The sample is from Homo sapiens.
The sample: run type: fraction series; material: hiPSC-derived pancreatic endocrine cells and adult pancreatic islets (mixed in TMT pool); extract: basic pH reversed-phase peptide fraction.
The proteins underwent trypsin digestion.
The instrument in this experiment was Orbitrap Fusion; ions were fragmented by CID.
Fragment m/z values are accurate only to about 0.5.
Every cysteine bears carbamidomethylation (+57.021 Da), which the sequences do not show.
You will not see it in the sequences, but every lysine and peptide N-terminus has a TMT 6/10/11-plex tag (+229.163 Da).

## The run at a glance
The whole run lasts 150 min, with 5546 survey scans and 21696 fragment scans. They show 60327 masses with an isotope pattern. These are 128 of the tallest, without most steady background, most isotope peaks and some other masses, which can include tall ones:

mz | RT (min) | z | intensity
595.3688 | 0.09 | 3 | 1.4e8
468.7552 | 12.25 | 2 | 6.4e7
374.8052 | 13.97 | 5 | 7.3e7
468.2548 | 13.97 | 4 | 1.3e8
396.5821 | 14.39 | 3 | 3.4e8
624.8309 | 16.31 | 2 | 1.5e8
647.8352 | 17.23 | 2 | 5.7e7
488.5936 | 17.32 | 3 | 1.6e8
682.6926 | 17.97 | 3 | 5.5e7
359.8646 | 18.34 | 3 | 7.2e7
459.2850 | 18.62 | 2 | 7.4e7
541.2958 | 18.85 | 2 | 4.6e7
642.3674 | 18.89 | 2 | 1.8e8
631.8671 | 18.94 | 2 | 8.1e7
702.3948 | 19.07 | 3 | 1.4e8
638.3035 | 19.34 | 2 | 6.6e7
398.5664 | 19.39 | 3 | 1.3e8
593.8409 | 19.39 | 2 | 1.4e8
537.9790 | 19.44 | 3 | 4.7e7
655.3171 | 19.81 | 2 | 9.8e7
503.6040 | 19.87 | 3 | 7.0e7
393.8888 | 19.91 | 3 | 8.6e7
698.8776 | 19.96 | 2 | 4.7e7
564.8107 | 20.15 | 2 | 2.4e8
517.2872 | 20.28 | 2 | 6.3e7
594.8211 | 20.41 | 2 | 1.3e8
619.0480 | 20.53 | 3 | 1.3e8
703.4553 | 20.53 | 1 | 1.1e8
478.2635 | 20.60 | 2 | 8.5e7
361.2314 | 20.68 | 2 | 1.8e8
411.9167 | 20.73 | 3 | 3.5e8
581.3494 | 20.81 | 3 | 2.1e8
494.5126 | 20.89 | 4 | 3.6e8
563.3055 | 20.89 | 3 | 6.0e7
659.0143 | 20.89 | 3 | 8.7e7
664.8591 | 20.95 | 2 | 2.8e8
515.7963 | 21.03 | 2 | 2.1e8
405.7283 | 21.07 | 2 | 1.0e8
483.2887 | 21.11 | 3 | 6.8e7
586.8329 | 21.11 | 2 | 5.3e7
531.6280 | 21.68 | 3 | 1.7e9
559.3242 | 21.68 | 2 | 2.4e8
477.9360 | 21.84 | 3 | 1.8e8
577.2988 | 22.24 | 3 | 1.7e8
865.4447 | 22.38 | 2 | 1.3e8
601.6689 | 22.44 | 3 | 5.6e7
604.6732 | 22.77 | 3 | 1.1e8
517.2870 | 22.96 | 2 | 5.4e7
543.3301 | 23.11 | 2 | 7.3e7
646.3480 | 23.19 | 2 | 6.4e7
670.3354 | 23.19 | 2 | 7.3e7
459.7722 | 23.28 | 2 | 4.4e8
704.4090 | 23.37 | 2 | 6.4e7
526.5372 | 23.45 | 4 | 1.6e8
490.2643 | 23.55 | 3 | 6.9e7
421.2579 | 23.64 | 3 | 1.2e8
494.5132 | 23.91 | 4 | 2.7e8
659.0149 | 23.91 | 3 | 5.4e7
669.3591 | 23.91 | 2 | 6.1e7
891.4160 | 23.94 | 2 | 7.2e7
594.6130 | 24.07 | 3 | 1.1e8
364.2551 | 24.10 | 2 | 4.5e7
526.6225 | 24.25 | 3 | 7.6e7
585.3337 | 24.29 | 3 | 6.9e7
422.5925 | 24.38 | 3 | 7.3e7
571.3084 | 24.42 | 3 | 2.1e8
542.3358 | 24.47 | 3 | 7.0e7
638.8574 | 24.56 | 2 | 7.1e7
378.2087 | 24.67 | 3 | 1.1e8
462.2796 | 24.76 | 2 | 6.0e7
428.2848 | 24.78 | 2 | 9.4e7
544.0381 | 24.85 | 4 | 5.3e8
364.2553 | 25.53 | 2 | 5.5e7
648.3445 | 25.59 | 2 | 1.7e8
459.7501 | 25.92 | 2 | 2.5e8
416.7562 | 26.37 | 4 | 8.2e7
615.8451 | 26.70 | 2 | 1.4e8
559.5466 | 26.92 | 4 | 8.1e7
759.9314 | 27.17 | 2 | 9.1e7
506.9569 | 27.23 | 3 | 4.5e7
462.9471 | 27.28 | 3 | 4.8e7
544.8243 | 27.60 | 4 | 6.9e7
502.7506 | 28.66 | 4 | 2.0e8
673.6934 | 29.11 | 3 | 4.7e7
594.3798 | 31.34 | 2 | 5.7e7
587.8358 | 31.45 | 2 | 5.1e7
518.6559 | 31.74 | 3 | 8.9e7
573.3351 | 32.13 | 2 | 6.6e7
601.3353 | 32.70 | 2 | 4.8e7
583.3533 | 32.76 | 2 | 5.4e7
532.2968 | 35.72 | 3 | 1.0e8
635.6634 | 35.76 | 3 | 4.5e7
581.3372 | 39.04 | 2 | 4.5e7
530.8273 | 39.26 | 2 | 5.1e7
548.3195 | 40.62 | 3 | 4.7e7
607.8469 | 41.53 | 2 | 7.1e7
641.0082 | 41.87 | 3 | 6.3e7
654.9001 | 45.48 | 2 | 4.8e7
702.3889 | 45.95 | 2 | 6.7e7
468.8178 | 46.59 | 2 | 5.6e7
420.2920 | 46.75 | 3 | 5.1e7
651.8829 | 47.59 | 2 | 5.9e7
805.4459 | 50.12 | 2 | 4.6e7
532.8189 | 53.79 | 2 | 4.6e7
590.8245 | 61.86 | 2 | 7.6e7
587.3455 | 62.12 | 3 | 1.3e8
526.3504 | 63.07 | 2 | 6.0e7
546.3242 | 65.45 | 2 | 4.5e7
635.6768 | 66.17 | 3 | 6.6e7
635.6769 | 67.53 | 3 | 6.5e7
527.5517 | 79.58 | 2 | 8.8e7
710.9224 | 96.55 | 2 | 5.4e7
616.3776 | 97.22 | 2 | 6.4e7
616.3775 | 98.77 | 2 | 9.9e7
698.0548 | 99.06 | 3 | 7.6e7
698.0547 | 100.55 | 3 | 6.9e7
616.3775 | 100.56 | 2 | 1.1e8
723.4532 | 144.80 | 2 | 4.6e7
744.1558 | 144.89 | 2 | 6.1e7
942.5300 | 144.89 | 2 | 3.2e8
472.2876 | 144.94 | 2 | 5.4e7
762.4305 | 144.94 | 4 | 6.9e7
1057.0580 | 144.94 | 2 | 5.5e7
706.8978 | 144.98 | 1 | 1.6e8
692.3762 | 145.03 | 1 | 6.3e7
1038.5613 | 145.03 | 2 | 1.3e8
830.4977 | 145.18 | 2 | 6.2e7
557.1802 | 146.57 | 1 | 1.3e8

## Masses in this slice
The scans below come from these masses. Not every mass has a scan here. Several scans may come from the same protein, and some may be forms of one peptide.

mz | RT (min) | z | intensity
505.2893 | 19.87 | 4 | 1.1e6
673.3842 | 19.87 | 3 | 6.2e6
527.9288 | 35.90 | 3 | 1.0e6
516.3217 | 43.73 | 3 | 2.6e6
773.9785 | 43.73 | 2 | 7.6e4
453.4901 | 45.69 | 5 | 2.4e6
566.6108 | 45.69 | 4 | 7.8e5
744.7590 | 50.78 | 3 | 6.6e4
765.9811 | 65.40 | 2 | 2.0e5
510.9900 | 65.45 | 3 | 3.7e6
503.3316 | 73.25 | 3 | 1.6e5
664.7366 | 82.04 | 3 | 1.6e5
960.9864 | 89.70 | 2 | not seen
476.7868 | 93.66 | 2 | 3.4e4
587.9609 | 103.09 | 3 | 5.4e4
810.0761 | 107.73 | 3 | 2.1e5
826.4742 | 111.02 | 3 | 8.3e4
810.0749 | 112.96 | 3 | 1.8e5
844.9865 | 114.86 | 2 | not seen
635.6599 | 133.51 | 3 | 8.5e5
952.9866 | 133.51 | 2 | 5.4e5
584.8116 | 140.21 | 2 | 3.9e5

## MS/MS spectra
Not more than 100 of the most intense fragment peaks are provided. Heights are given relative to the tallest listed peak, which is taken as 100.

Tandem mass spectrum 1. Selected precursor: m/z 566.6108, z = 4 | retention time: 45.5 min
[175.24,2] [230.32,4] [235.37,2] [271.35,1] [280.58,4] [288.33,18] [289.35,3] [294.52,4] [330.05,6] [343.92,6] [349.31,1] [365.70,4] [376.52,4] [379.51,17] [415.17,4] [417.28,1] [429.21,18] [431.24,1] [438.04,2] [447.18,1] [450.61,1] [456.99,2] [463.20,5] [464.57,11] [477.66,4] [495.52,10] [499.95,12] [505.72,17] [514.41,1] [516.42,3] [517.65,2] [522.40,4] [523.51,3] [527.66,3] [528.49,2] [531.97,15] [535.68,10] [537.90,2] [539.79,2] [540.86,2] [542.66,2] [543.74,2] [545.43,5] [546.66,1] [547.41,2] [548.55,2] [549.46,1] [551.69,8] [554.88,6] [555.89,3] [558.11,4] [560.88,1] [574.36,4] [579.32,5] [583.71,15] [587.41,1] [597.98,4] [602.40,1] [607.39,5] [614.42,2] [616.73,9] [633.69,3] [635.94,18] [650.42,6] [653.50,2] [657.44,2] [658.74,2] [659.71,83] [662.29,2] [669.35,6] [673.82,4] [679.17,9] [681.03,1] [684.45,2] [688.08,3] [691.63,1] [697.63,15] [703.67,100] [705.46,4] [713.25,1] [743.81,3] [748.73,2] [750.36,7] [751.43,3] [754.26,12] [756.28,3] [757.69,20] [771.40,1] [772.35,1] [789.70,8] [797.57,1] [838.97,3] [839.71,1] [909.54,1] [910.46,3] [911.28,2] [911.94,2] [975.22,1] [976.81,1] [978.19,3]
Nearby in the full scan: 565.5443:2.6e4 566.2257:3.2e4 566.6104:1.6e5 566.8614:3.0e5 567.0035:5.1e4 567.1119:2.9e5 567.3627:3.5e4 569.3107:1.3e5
Explained peaks: 288.33 is y2 +IR, 516.42 is y4 +VE, 653.50 is y5 +H, 597.98 is y8²⁺ +SKP, 633.69 is y9²⁺ +A, 754.26 is y12²⁺ +VAA, 789.70 is y13²⁺ +A, 379.51 is b3²⁺ +KVA, 429.21 is b4²⁺ +V, 464.57 is b5²⁺ +A, 499.95 is b6²⁺ +A, 535.68 is b7²⁺ +A, 505.72 is b9³⁺ +SK, 583.71 is b11³⁺ +PH, 616.73 is b12³⁺ +V, 659.71 is b13³⁺ +E, 757.69 is b3 or b9²⁺
Proposed sequence: KVAVAAASKPHVEIR, 99%
From: Cellular retinoic acid-binding protein 1 (CRABP1, P29762)

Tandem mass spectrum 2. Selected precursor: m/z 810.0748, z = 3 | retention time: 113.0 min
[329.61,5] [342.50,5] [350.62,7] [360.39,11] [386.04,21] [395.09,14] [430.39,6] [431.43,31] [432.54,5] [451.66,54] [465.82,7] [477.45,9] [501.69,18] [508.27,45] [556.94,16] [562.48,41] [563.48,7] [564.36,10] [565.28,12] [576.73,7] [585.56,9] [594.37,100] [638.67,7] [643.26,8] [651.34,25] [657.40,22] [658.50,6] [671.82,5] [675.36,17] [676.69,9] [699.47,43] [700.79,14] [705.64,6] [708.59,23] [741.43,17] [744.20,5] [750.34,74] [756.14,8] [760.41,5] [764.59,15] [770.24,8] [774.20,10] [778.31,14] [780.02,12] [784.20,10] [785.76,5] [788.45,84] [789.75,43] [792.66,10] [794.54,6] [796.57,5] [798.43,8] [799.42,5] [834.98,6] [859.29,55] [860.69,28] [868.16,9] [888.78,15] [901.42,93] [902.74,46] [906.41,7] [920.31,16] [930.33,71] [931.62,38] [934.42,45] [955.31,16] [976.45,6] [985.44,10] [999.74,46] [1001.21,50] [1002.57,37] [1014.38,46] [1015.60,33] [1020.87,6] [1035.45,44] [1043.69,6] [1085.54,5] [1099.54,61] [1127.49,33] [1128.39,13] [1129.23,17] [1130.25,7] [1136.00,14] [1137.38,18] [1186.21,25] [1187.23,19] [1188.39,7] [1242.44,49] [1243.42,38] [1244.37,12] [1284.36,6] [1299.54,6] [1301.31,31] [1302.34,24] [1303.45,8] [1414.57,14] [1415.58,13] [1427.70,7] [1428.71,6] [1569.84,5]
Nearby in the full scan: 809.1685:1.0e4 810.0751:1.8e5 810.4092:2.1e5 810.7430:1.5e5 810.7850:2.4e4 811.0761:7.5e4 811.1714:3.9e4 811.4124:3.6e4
Explained peaks: 431.43 is y4, 562.48 is y5 +M, 699.47 is y6 +H, 859.29 is y7 +C, 430.39 is y7²⁺, 930.33 is y8 +A, 465.82 is y8²⁺, 1001.21 is y9 +A, 565.28 is y10²⁺ +Q, 1301.31 is y12 +N(deam)G, 1414.57 is y13 +L, 764.59 is y14²⁺ +L, 976.45 is y18²⁺, 675.36 is b4, 788.45 is b5 +L, 901.42 is b6 +L, 1014.38 is b7 +L, 1242.44 is b9 +LN(deam), 1299.54 is b10 +G, 1427.70 is b11 +Q, 750.34 is b12²⁺ +A, 1569.84 is b13 +A, 934.42 is b15²⁺ +CH, 999.74 is b16²⁺ +M, 1035.45 is b17²⁺ +A, 657.40 is b4-H2O, 770.24 is b5-H2O, 760.41 is a5, 651.34 is y12²⁺ or y18³⁺, 1127.49 is b19²⁺ or b8, 432.54 is y4+i, 563.48 is y5+i, 658.50 is b4-H2O+i, 1243.42 is b9+i, 1302.34 is y12+i, 1415.58 is y13+i, 1428.71 is b11+i
Proposed sequence: CSPTLLLLN(deam)GQAACHMAQGR, 90%; alternatively CSPTLLLLNGQ(deam)AACHMAQGR, 5%
The site of the modification is ambiguous.
From: Coatomer subunit epsilon (COPE, O14579)

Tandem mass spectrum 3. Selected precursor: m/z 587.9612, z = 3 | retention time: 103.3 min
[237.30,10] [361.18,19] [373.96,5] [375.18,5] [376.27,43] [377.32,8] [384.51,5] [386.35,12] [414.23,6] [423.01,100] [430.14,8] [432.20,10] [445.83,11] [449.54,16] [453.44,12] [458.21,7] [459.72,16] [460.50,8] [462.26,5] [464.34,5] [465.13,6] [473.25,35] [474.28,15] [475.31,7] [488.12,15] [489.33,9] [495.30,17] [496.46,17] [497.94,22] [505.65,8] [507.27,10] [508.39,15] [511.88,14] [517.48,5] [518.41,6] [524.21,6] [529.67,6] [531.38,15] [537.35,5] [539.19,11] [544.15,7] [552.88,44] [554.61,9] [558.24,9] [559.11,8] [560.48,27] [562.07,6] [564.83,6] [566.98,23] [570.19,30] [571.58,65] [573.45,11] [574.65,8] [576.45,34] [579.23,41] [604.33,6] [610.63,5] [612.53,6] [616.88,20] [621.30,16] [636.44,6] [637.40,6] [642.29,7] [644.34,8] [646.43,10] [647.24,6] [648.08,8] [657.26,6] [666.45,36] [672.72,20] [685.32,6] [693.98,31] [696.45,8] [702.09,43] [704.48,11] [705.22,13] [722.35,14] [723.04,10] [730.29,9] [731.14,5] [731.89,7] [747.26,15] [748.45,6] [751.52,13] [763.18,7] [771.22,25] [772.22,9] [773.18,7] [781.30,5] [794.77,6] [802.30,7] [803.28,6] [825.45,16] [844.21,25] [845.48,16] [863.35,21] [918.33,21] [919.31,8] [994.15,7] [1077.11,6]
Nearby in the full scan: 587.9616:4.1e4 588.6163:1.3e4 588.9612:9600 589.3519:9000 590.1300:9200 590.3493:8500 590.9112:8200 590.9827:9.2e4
Explained peaks: no ion series assigned
Proposed sequence: none found

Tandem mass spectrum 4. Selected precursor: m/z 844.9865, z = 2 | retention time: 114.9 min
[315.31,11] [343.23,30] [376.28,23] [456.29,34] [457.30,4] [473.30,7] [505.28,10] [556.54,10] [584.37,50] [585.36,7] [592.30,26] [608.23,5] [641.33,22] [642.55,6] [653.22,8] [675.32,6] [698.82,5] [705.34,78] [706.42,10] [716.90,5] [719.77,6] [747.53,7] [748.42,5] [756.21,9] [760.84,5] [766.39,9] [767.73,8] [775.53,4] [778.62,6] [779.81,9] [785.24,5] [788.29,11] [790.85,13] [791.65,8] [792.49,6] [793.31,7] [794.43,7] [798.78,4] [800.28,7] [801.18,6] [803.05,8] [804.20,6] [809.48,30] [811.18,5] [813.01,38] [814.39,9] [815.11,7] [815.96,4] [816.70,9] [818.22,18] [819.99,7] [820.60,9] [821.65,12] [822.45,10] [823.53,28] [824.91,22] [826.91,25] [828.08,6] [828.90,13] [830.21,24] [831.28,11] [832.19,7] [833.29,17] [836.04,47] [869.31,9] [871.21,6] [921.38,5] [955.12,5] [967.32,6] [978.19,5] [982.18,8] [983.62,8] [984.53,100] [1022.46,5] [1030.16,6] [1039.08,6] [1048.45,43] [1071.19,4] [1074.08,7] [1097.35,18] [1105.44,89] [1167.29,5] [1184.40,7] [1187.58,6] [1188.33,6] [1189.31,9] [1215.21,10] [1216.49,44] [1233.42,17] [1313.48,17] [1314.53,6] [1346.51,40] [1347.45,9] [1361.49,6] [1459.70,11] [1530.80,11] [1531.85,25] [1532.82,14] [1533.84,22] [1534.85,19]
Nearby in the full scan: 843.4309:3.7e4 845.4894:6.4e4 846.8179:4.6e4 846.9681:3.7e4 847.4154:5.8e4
Explained peaks: 376.28 is y1 +K, 505.28 is y2 +E, 592.30 is y3 +S, 705.34 is y4 +I, 1048.45 is y7 +PMD, 1105.44 is y8 +G, 1233.42 is y9 +Q, 1346.51 is y10 +L, 343.23 is b1 +L, 456.29 is b2 +L, 584.37 is b3 +Q, 641.33 is b4 +G, 869.31 is b6 +PM, 984.53 is b7 +D, 1216.49 is y9-NH3, 315.31 is a1, 836.04 is precursor-H2O²⁺, 457.30 is b2+i, 585.36 is b3+i, 706.42 is y4+i, 1347.45 is y10+i
Proposed sequence: LLQGPMDISEK, 99%
From: tRNA endonuclease ANKZF1 (ANKZF1, Q9H8Y5)

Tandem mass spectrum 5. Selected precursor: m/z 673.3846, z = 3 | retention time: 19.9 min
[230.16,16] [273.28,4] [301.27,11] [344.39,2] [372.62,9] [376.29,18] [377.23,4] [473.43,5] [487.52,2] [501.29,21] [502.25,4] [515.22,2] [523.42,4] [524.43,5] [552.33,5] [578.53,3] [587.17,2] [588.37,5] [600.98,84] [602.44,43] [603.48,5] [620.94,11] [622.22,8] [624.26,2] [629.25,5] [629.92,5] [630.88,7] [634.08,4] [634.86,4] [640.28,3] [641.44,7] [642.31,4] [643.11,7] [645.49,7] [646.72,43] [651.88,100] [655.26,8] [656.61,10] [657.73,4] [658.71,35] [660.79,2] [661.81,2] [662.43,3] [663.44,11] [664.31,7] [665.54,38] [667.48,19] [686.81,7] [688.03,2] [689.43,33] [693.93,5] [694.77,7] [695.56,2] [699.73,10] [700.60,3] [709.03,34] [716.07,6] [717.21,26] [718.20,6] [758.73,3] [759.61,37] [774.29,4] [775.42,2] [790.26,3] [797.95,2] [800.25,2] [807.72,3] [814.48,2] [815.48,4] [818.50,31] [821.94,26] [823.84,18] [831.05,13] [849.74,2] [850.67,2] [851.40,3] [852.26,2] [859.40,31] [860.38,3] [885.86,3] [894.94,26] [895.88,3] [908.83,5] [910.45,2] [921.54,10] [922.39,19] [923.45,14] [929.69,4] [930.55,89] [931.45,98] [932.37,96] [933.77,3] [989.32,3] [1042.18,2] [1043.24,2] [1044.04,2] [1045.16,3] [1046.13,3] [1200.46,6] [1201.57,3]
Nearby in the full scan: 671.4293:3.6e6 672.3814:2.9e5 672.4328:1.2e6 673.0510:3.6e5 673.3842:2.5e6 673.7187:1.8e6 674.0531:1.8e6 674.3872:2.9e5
Explained peaks: 376.29 is y1 +K, 602.44 is y3 +PE, 689.43 is y4 +S, 552.33 is y6²⁺ +GK, 600.98 is y7²⁺ +P, 651.88 is y8²⁺ +T, 716.07 is y9²⁺ +E, 759.61 is y10²⁺ +S, 823.84 is y11²⁺ +E, 859.40 is y12²⁺ +A, 301.27 is b1 +A, 501.29 is b3 +AE, 588.37 is b4 +S, 818.50 is b6 +ET, 665.54 is b9²⁺ +PGK, 709.03 is b10²⁺ +S, 821.94 is b12²⁺ +PE, 656.61 is b9-H2O²⁺, 273.28 is a1, 667.48 is precursor-H2O³⁺, 377.23 is y1+i, 502.25 is b3+i, 603.48 is y3+i
Proposed sequence: AAESETPGKSPEK, 99%
From: Ribosomal L1 domain-containing protein 1 (RSL1D1, O76021)

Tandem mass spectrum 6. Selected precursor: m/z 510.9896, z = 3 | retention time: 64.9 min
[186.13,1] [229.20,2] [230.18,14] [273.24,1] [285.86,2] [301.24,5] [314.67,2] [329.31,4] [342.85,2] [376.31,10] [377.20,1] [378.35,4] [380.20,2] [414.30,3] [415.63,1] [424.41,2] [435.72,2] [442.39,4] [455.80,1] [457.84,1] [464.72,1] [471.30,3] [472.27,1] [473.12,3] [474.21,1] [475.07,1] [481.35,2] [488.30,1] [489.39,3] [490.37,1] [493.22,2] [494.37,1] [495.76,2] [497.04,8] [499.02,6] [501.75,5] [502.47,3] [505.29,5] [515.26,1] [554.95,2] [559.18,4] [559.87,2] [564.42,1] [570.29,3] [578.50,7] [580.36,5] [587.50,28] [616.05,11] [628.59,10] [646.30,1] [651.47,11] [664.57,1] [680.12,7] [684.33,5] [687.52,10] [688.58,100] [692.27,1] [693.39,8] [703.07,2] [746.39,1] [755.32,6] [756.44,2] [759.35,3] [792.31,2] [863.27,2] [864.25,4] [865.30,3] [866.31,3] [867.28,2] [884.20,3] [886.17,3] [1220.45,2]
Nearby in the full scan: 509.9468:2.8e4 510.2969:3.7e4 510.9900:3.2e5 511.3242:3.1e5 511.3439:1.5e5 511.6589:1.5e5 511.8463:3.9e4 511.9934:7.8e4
Explained peaks: 376.31 is y1 +K, 481.35 is y6²⁺, 616.05 is y9²⁺ +LGV, 301.24 is b1 +A, 414.30 is b2 +L, 471.30 is b3 +G, 570.29 is b4 +V, 684.33 is b5 +N, 342.85 is b5²⁺, 755.32 is b6 +A, 378.35 is b6²⁺, 578.50 is b9²⁺ +MLR, 628.59 is y3-NH3, 377.20 is y1+i, 472.27 is b3+i, 756.44 is b6+i
Proposed sequence: ALGVNAMLRK, 99%
From: Cellular retinoic acid-binding protein 1 (CRABP1, P29762)

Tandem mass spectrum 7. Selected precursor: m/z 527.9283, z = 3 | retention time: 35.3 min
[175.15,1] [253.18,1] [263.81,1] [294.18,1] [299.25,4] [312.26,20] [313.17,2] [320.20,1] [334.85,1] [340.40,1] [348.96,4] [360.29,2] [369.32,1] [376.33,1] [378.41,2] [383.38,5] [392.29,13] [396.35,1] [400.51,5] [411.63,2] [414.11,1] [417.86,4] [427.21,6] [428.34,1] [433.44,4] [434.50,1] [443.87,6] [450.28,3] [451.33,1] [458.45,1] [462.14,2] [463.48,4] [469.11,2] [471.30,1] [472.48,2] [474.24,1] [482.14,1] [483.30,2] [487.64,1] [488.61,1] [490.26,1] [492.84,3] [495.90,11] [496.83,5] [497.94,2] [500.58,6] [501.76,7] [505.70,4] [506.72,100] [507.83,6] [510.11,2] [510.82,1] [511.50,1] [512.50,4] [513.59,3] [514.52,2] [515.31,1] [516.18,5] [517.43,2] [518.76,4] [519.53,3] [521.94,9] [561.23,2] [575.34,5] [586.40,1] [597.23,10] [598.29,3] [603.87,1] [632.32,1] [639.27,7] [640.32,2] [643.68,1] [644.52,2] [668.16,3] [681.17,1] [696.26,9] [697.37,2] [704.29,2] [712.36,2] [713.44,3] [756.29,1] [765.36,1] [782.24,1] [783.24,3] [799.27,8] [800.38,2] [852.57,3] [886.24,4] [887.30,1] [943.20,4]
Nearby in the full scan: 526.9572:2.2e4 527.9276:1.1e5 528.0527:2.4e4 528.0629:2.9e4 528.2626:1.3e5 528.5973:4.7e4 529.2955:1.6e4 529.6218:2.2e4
Explained peaks: 312.26 is y2 +HR, 427.21 is y3 +D, 639.27 is y5 +LV, 799.27 is y6 +C, 443.87 is y7²⁺ +S, 450.28 is b2 +GY, 597.23 is b3 +M(ox), 696.26 is b4 +V, 783.24 is b5 +S, 392.29 is b5²⁺, 521.94 is precursor-H2O³⁺, 428.34 is y3+i, 451.33 is b2+i, 598.29 is b3+i, 640.32 is y5+i, 697.37 is b4+i, 800.38 is y6+i
Proposed sequence: GYM(ox)VSCLVDHR, 99%
From: Golgi apparatus protein 1 (GLG1, Q92896)

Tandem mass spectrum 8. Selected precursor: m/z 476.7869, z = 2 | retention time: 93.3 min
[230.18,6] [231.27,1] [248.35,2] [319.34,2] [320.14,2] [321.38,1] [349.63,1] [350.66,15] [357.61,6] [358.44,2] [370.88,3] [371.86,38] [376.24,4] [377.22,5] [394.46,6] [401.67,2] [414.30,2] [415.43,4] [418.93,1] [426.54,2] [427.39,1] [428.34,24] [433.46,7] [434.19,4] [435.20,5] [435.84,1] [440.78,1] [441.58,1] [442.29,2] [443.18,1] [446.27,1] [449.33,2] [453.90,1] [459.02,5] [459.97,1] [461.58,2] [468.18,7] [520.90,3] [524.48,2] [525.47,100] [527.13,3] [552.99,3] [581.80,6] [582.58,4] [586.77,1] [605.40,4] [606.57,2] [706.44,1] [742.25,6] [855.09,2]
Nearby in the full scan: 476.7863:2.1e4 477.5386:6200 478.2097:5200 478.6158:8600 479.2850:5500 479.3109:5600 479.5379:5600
Explained peaks: no ion series assigned
Proposed sequence: unidentified

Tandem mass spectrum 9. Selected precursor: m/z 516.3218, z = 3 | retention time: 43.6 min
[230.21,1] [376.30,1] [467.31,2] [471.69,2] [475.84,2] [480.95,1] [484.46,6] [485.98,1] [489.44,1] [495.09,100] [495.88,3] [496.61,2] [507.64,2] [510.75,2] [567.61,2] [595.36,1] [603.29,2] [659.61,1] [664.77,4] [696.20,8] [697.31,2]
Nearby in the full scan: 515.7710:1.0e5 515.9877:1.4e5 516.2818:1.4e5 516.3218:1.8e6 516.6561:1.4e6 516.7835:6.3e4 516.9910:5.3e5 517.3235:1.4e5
Explained peaks: no ion series assigned
Proposed sequence: ALGVNAM(ox)LRK, 90%
From: Cellular retinoic acid-binding protein 1 (CRABP1, P29762)

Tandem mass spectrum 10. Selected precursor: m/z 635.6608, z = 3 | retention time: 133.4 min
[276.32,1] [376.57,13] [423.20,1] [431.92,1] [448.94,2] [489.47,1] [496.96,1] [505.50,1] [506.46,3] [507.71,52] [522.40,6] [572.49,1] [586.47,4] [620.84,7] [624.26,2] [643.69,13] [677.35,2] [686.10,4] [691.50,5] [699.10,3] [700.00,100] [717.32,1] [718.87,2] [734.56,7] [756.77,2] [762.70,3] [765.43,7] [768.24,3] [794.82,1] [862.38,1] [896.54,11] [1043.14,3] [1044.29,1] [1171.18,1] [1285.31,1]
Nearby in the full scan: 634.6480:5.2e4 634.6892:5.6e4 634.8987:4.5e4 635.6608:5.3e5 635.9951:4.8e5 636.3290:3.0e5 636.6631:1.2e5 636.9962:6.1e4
Explained peaks: 376.57 is y1 +K, 507.71 is y2 +M, 734.56 is y4 +NI, 768.24 is b4, 896.54 is b5 +Q, 522.40 is b6²⁺ +F, 586.47 is b7²⁺ +Q, 643.69 is b8²⁺ +N, 700.00 is b9²⁺ +I, 765.43 is b10²⁺ +M
Proposed sequence: DMYEQFQNIMK, 99%
From: Signal recognition particle subunit SRP54 (SRP54, P61011)

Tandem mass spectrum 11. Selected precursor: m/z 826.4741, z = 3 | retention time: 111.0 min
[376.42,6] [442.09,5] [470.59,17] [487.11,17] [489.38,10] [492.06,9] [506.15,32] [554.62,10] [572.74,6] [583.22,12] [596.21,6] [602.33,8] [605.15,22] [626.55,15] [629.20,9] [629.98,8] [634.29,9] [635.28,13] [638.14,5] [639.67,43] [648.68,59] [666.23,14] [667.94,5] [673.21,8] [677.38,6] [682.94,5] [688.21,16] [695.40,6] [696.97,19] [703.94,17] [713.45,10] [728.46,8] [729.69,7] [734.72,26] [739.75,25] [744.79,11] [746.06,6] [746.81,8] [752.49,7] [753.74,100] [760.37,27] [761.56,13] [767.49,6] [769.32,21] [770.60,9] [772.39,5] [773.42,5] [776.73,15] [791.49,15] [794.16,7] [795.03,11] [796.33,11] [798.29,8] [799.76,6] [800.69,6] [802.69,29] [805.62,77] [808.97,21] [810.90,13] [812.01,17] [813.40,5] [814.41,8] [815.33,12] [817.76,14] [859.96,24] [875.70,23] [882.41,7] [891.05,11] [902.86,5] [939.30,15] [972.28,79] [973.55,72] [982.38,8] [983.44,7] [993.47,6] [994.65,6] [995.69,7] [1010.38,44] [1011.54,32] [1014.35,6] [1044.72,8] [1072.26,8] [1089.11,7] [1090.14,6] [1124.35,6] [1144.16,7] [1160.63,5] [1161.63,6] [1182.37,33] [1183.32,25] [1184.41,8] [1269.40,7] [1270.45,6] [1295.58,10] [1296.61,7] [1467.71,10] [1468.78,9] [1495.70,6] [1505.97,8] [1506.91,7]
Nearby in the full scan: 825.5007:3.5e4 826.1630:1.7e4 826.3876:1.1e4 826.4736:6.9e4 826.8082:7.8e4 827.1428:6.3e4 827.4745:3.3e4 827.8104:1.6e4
Explained peaks: 602.33 is y5, 673.21 is y6 +A, 760.37 is y7 +S, 972.28 is y9 +PD, 1182.37 is y11 +PI, 1269.40 is y12 +S, 635.28 is y12²⁺, 1467.71 is y14 +PT, 734.72 is y14²⁺, 798.29 is y16²⁺ +GA, 769.32 is b5, 882.41 is b6 +L, 939.30 is b7 +G, 1010.38 is b8 +A, 506.15 is b8²⁺, 1295.58 is b11 +PTS, 648.68 is b11²⁺, 696.97 is b12²⁺ +P, 753.74 is b13²⁺ +I, 902.86 is b16²⁺ +PDS, 1044.72 is b19²⁺ +AIV, 993.47 is b8-NH3, 639.67 is b11-H2O²⁺ or b11-NH3²⁺, 761.56 is y7+i, 1011.54 is b8+i, 1183.32 is y11+i, 1270.45 is y12+i, 1296.61 is b11+i, 1468.78 is y14+i
Proposed sequence: RLAAQLGAPTSPIPDSAIVNTR, 99%
From: tRNA endonuclease ANKZF1 (ANKZF1, Q9H8Y5)

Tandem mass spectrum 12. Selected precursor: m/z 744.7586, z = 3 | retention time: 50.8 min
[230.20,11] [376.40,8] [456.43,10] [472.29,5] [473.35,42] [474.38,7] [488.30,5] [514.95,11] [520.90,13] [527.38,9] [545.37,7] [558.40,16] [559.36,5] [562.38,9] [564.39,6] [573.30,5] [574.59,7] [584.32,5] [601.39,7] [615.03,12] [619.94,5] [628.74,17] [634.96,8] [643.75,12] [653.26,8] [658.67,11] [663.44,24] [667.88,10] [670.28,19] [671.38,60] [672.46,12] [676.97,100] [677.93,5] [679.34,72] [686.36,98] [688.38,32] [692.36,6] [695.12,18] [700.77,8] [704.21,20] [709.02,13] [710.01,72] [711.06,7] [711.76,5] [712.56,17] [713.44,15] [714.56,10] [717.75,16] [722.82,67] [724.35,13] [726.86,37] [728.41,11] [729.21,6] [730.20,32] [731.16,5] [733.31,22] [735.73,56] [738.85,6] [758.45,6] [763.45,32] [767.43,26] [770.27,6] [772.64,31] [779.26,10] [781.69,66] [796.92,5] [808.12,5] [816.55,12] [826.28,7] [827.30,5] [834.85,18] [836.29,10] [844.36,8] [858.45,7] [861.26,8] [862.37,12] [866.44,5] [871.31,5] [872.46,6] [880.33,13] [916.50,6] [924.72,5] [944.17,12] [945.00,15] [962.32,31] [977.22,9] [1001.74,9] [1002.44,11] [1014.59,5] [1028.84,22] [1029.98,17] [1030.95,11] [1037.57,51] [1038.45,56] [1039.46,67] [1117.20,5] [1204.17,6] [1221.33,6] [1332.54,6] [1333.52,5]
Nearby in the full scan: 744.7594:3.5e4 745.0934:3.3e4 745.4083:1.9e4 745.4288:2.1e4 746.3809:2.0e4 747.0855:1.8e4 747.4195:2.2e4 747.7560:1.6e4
Explained peaks: 376.40 is y1 +K, 473.35 is y2 +P, 671.38 is y4 +PT, 1028.84 is y5 +K, 514.95 is y5²⁺, 558.40 is y6²⁺ +S, 615.03 is y7²⁺ +L, 695.12 is y8²⁺ +C, 816.55 is y10²⁺ +EN, 916.50 is y12²⁺ +SI, 945.00 is y13²⁺ +G, 488.30 is b3 +NGS, 601.39 is b4 +I, 730.20 is b5 +E, 844.36 is b6 +N, 781.69 is b10²⁺, 880.33 is b12²⁺ +PT, 584.32 is b4-NH3, 772.64 is b10-H2O²⁺, 738.85 is precursor-H2O³⁺, 474.38 is y2+i, 672.46 is y4+i, 731.16 is b5+i, 1029.98 is y5+i
Proposed sequence: NGSIENCLSKPTPK, 99%
From: Protein Jumonji (JARID2, Q92833)

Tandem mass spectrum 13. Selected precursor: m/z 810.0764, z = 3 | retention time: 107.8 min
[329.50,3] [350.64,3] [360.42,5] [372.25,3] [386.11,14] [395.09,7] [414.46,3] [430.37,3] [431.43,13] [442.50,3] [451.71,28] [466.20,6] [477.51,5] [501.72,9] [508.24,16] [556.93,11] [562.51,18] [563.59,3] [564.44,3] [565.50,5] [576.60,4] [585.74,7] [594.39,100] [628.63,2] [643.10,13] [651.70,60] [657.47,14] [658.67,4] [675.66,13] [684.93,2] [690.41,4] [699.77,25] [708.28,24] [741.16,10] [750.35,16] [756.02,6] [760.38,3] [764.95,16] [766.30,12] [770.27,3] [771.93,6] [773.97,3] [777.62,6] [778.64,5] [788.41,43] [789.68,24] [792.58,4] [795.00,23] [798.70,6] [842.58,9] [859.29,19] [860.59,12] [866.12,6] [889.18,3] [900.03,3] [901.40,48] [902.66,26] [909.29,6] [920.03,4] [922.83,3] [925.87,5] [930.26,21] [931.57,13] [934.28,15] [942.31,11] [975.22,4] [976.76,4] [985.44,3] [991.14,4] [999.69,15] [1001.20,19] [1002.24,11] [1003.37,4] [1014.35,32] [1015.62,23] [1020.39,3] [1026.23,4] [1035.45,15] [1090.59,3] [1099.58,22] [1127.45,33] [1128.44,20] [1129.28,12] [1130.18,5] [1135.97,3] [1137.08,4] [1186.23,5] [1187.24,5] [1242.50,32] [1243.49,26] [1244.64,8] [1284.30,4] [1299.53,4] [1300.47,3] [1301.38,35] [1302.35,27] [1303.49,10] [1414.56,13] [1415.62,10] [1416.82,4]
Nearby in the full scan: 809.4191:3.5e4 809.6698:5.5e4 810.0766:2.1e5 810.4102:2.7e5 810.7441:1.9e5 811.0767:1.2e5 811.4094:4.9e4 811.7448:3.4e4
Same precursor as scan 2, but 5 min earlier. Recurring here: that scan's b15²⁺, b16²⁺, b17²⁺, y7, y8, y9, y12 and y13.
Explained peaks: 859.29 is y7, 930.26 is y8 +A, 1001.20 is y9 +A, 1301.38 is y12 +N(deam)GQ, 1414.56 is y13 +L, 708.28 is y13²⁺, 788.41 is b5, 901.40 is b6 +L, 1014.35 is b7 +L, 1242.50 is b9 +LN(deam), 1299.53 is b10 +G, 750.35 is b12²⁺ +QA, 934.28 is b15²⁺ +ACH, 999.69 is b16²⁺ +M, 1035.45 is b17²⁺ +A, 770.27 is b5-H2O, 651.70 is y12²⁺ or y18³⁺, 1127.45 is b8 or b19²⁺, 1002.24 is y9+i, 1243.49 is b9+i, 1300.47 is b10+i, 1302.35 is y12+i, 1415.62 is y13+i
Proposed sequence: CSPTLLLLN(deam)GQAACHMAQGR, 85%; alternatively CSPTLLLLNGQ(deam)AACHMAQGR, 5%
The site of the modification is ambiguous.
From: Coatomer subunit epsilon (COPE, O14579)

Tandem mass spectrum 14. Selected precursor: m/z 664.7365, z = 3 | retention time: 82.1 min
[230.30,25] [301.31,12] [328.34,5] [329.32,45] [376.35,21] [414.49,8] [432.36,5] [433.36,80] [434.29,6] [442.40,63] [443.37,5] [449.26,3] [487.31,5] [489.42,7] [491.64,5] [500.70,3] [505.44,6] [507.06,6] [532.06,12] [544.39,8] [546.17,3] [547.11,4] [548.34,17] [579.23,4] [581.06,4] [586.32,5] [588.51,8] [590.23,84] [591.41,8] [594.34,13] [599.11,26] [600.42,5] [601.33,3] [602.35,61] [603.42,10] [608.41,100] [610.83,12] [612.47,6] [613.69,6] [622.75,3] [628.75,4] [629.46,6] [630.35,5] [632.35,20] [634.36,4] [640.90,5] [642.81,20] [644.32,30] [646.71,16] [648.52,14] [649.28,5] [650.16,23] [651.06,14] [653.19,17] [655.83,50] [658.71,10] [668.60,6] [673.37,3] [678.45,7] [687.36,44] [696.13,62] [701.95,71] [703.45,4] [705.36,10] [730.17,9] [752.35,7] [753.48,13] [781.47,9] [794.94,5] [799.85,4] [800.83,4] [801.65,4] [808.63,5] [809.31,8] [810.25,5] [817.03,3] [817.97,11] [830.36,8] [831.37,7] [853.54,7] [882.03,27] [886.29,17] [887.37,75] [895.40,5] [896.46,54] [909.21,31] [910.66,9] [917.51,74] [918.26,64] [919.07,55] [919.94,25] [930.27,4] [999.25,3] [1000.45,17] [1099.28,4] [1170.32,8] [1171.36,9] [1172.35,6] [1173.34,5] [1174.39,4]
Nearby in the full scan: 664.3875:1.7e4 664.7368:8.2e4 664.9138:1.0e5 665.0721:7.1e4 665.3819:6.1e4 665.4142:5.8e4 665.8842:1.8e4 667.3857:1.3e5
Explained peaks: 376.35 is y1 +K, 489.42 is y2 +L, 590.23 is y3 +T, 705.36 is y4 +D, 532.06 is y5²⁺ +K, 588.51 is y6²⁺ +L, 632.35 is y7²⁺ +S, 696.13 is y8²⁺ +Q, 753.48 is y9²⁺ +D, 853.54 is y11²⁺ +SL, 487.31 is b3 +GSL, 602.35 is b4 +D, 644.32 is b8²⁺, 701.95 is b9²⁺ +D, 658.71 is precursor-H2O³⁺, 591.41 is y3+i, 603.42 is b4+i
Proposed sequence: GSLDQSLKDTLK, 99%
From: Nucleoporin NUP188 (NUP188, Q5SRE5)

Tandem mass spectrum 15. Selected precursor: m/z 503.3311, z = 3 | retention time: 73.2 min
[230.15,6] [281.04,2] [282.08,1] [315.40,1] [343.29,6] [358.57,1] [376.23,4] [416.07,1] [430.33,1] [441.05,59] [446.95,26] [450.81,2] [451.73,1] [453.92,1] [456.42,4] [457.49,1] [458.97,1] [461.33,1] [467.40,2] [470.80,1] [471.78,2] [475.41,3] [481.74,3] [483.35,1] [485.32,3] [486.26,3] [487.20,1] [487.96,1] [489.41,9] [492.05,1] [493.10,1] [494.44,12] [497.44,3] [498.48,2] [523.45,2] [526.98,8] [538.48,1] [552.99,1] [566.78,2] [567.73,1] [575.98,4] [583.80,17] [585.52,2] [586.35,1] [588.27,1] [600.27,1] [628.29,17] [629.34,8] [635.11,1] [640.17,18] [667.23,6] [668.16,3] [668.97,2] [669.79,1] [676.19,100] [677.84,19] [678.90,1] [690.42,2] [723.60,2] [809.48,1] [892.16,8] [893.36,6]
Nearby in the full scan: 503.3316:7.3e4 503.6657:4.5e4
Explained peaks: 376.23 is y1 +K, 523.45 is y2 +F, 441.05 is y3²⁺ +K, 526.98 is y5²⁺ +GD, 583.80 is y6²⁺ +L, 343.29 is b1 +L, 456.42 is b2 +L, 628.29 is b4 +GD, 489.41 is y4-H2O²⁺, 485.32 is a3, 497.44 is precursor-H2O³⁺, 457.49 is b2+i, 629.34 is b4+i
Proposed sequence: LLGDKFK, 98%
From: Protein-lysine N-trimethyltransferase SMYD5 (SMYD5, Q6GMV2)

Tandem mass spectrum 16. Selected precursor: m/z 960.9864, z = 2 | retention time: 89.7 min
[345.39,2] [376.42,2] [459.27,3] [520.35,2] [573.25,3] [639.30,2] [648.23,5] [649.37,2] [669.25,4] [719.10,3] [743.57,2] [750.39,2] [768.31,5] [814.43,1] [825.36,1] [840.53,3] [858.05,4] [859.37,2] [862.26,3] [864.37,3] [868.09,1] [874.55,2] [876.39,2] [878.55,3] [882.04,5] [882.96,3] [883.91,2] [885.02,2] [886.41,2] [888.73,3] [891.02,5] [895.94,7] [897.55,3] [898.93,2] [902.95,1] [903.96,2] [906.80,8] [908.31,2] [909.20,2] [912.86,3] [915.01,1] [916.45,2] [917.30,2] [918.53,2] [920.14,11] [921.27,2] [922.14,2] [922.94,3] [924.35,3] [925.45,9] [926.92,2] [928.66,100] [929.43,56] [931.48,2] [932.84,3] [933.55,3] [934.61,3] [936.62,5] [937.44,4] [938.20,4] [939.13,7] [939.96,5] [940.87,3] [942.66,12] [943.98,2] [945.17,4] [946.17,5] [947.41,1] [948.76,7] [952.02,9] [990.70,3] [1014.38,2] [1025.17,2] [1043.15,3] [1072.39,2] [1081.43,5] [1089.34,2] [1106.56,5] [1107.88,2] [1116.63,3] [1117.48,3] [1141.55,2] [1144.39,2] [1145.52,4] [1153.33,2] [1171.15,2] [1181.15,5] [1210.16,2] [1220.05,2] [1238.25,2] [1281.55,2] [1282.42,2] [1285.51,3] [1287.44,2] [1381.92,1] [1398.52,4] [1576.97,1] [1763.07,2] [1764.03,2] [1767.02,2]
Explained peaks: 750.39 is y4, 768.31 is b4, 1285.51 is b8, 1398.52 is b9 +I, 952.02 is precursor-H2O²⁺
Proposed sequence: DMYEQFQNIM(ox)K, 90%
From: Signal recognition particle subunit SRP54 (SRP54, P61011)

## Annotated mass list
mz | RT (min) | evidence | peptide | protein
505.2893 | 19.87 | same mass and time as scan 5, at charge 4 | AAESETPGKSPEK | RSL1D1
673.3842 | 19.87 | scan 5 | AAESETPGKSPEK | RSL1D1
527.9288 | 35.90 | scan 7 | GYM(ox)VSCLVDHR | GLG1
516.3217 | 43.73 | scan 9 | ALGVNAM(ox)LRK | CRABP1
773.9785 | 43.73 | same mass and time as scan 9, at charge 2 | ALGVNAM(ox)LRK | CRABP1
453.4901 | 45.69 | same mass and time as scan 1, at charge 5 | KVAVAAASKPHVEIR | CRABP1
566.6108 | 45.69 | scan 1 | KVAVAAASKPHVEIR | CRABP1
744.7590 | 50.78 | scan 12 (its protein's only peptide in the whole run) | NGSIENCLSKPTPK | JARID2 (rests on one peptide)
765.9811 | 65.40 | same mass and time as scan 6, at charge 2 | ALGVNAMLRK | CRABP1
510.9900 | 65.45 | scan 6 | ALGVNAMLRK | CRABP1
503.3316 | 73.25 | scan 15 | LLGDKFK | SMYD5
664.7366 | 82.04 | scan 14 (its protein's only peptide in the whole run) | GSLDQSLKDTLK | NUP188 (rests on one peptide)
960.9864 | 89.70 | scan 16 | DMYEQFQNIM(ox)K | SRP54
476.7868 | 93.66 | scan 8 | unknown | -
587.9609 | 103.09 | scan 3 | unknown | -
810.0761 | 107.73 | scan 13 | CSPTLLLLN(deam)GQAACHMAQGR (site uncertain) | COPE
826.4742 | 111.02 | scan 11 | RLAAQLGAPTSPIPDSAIVNTR | ANKZF1
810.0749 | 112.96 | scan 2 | CSPTLLLLN(deam)GQAACHMAQGR (site uncertain) | COPE
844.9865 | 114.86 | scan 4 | LLQGPMDISEK | ANKZF1
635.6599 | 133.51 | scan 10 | DMYEQFQNIMK | SRP54
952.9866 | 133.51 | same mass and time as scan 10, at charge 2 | DMYEQFQNIMK | SRP54
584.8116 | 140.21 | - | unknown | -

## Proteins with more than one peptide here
- Scans 1, 6 and 9: 2 peptides of Cellular retinoic acid-binding protein 1 (CRABP1, P29762). These scans cover residues 22-45 of its 137 residues.
- Scans 4 and 11: 2 peptides of tRNA endonuclease ANKZF1 (ANKZF1, Q9H8Y5). These scans cover residues 61-71 and 665-686 of its 726 residues.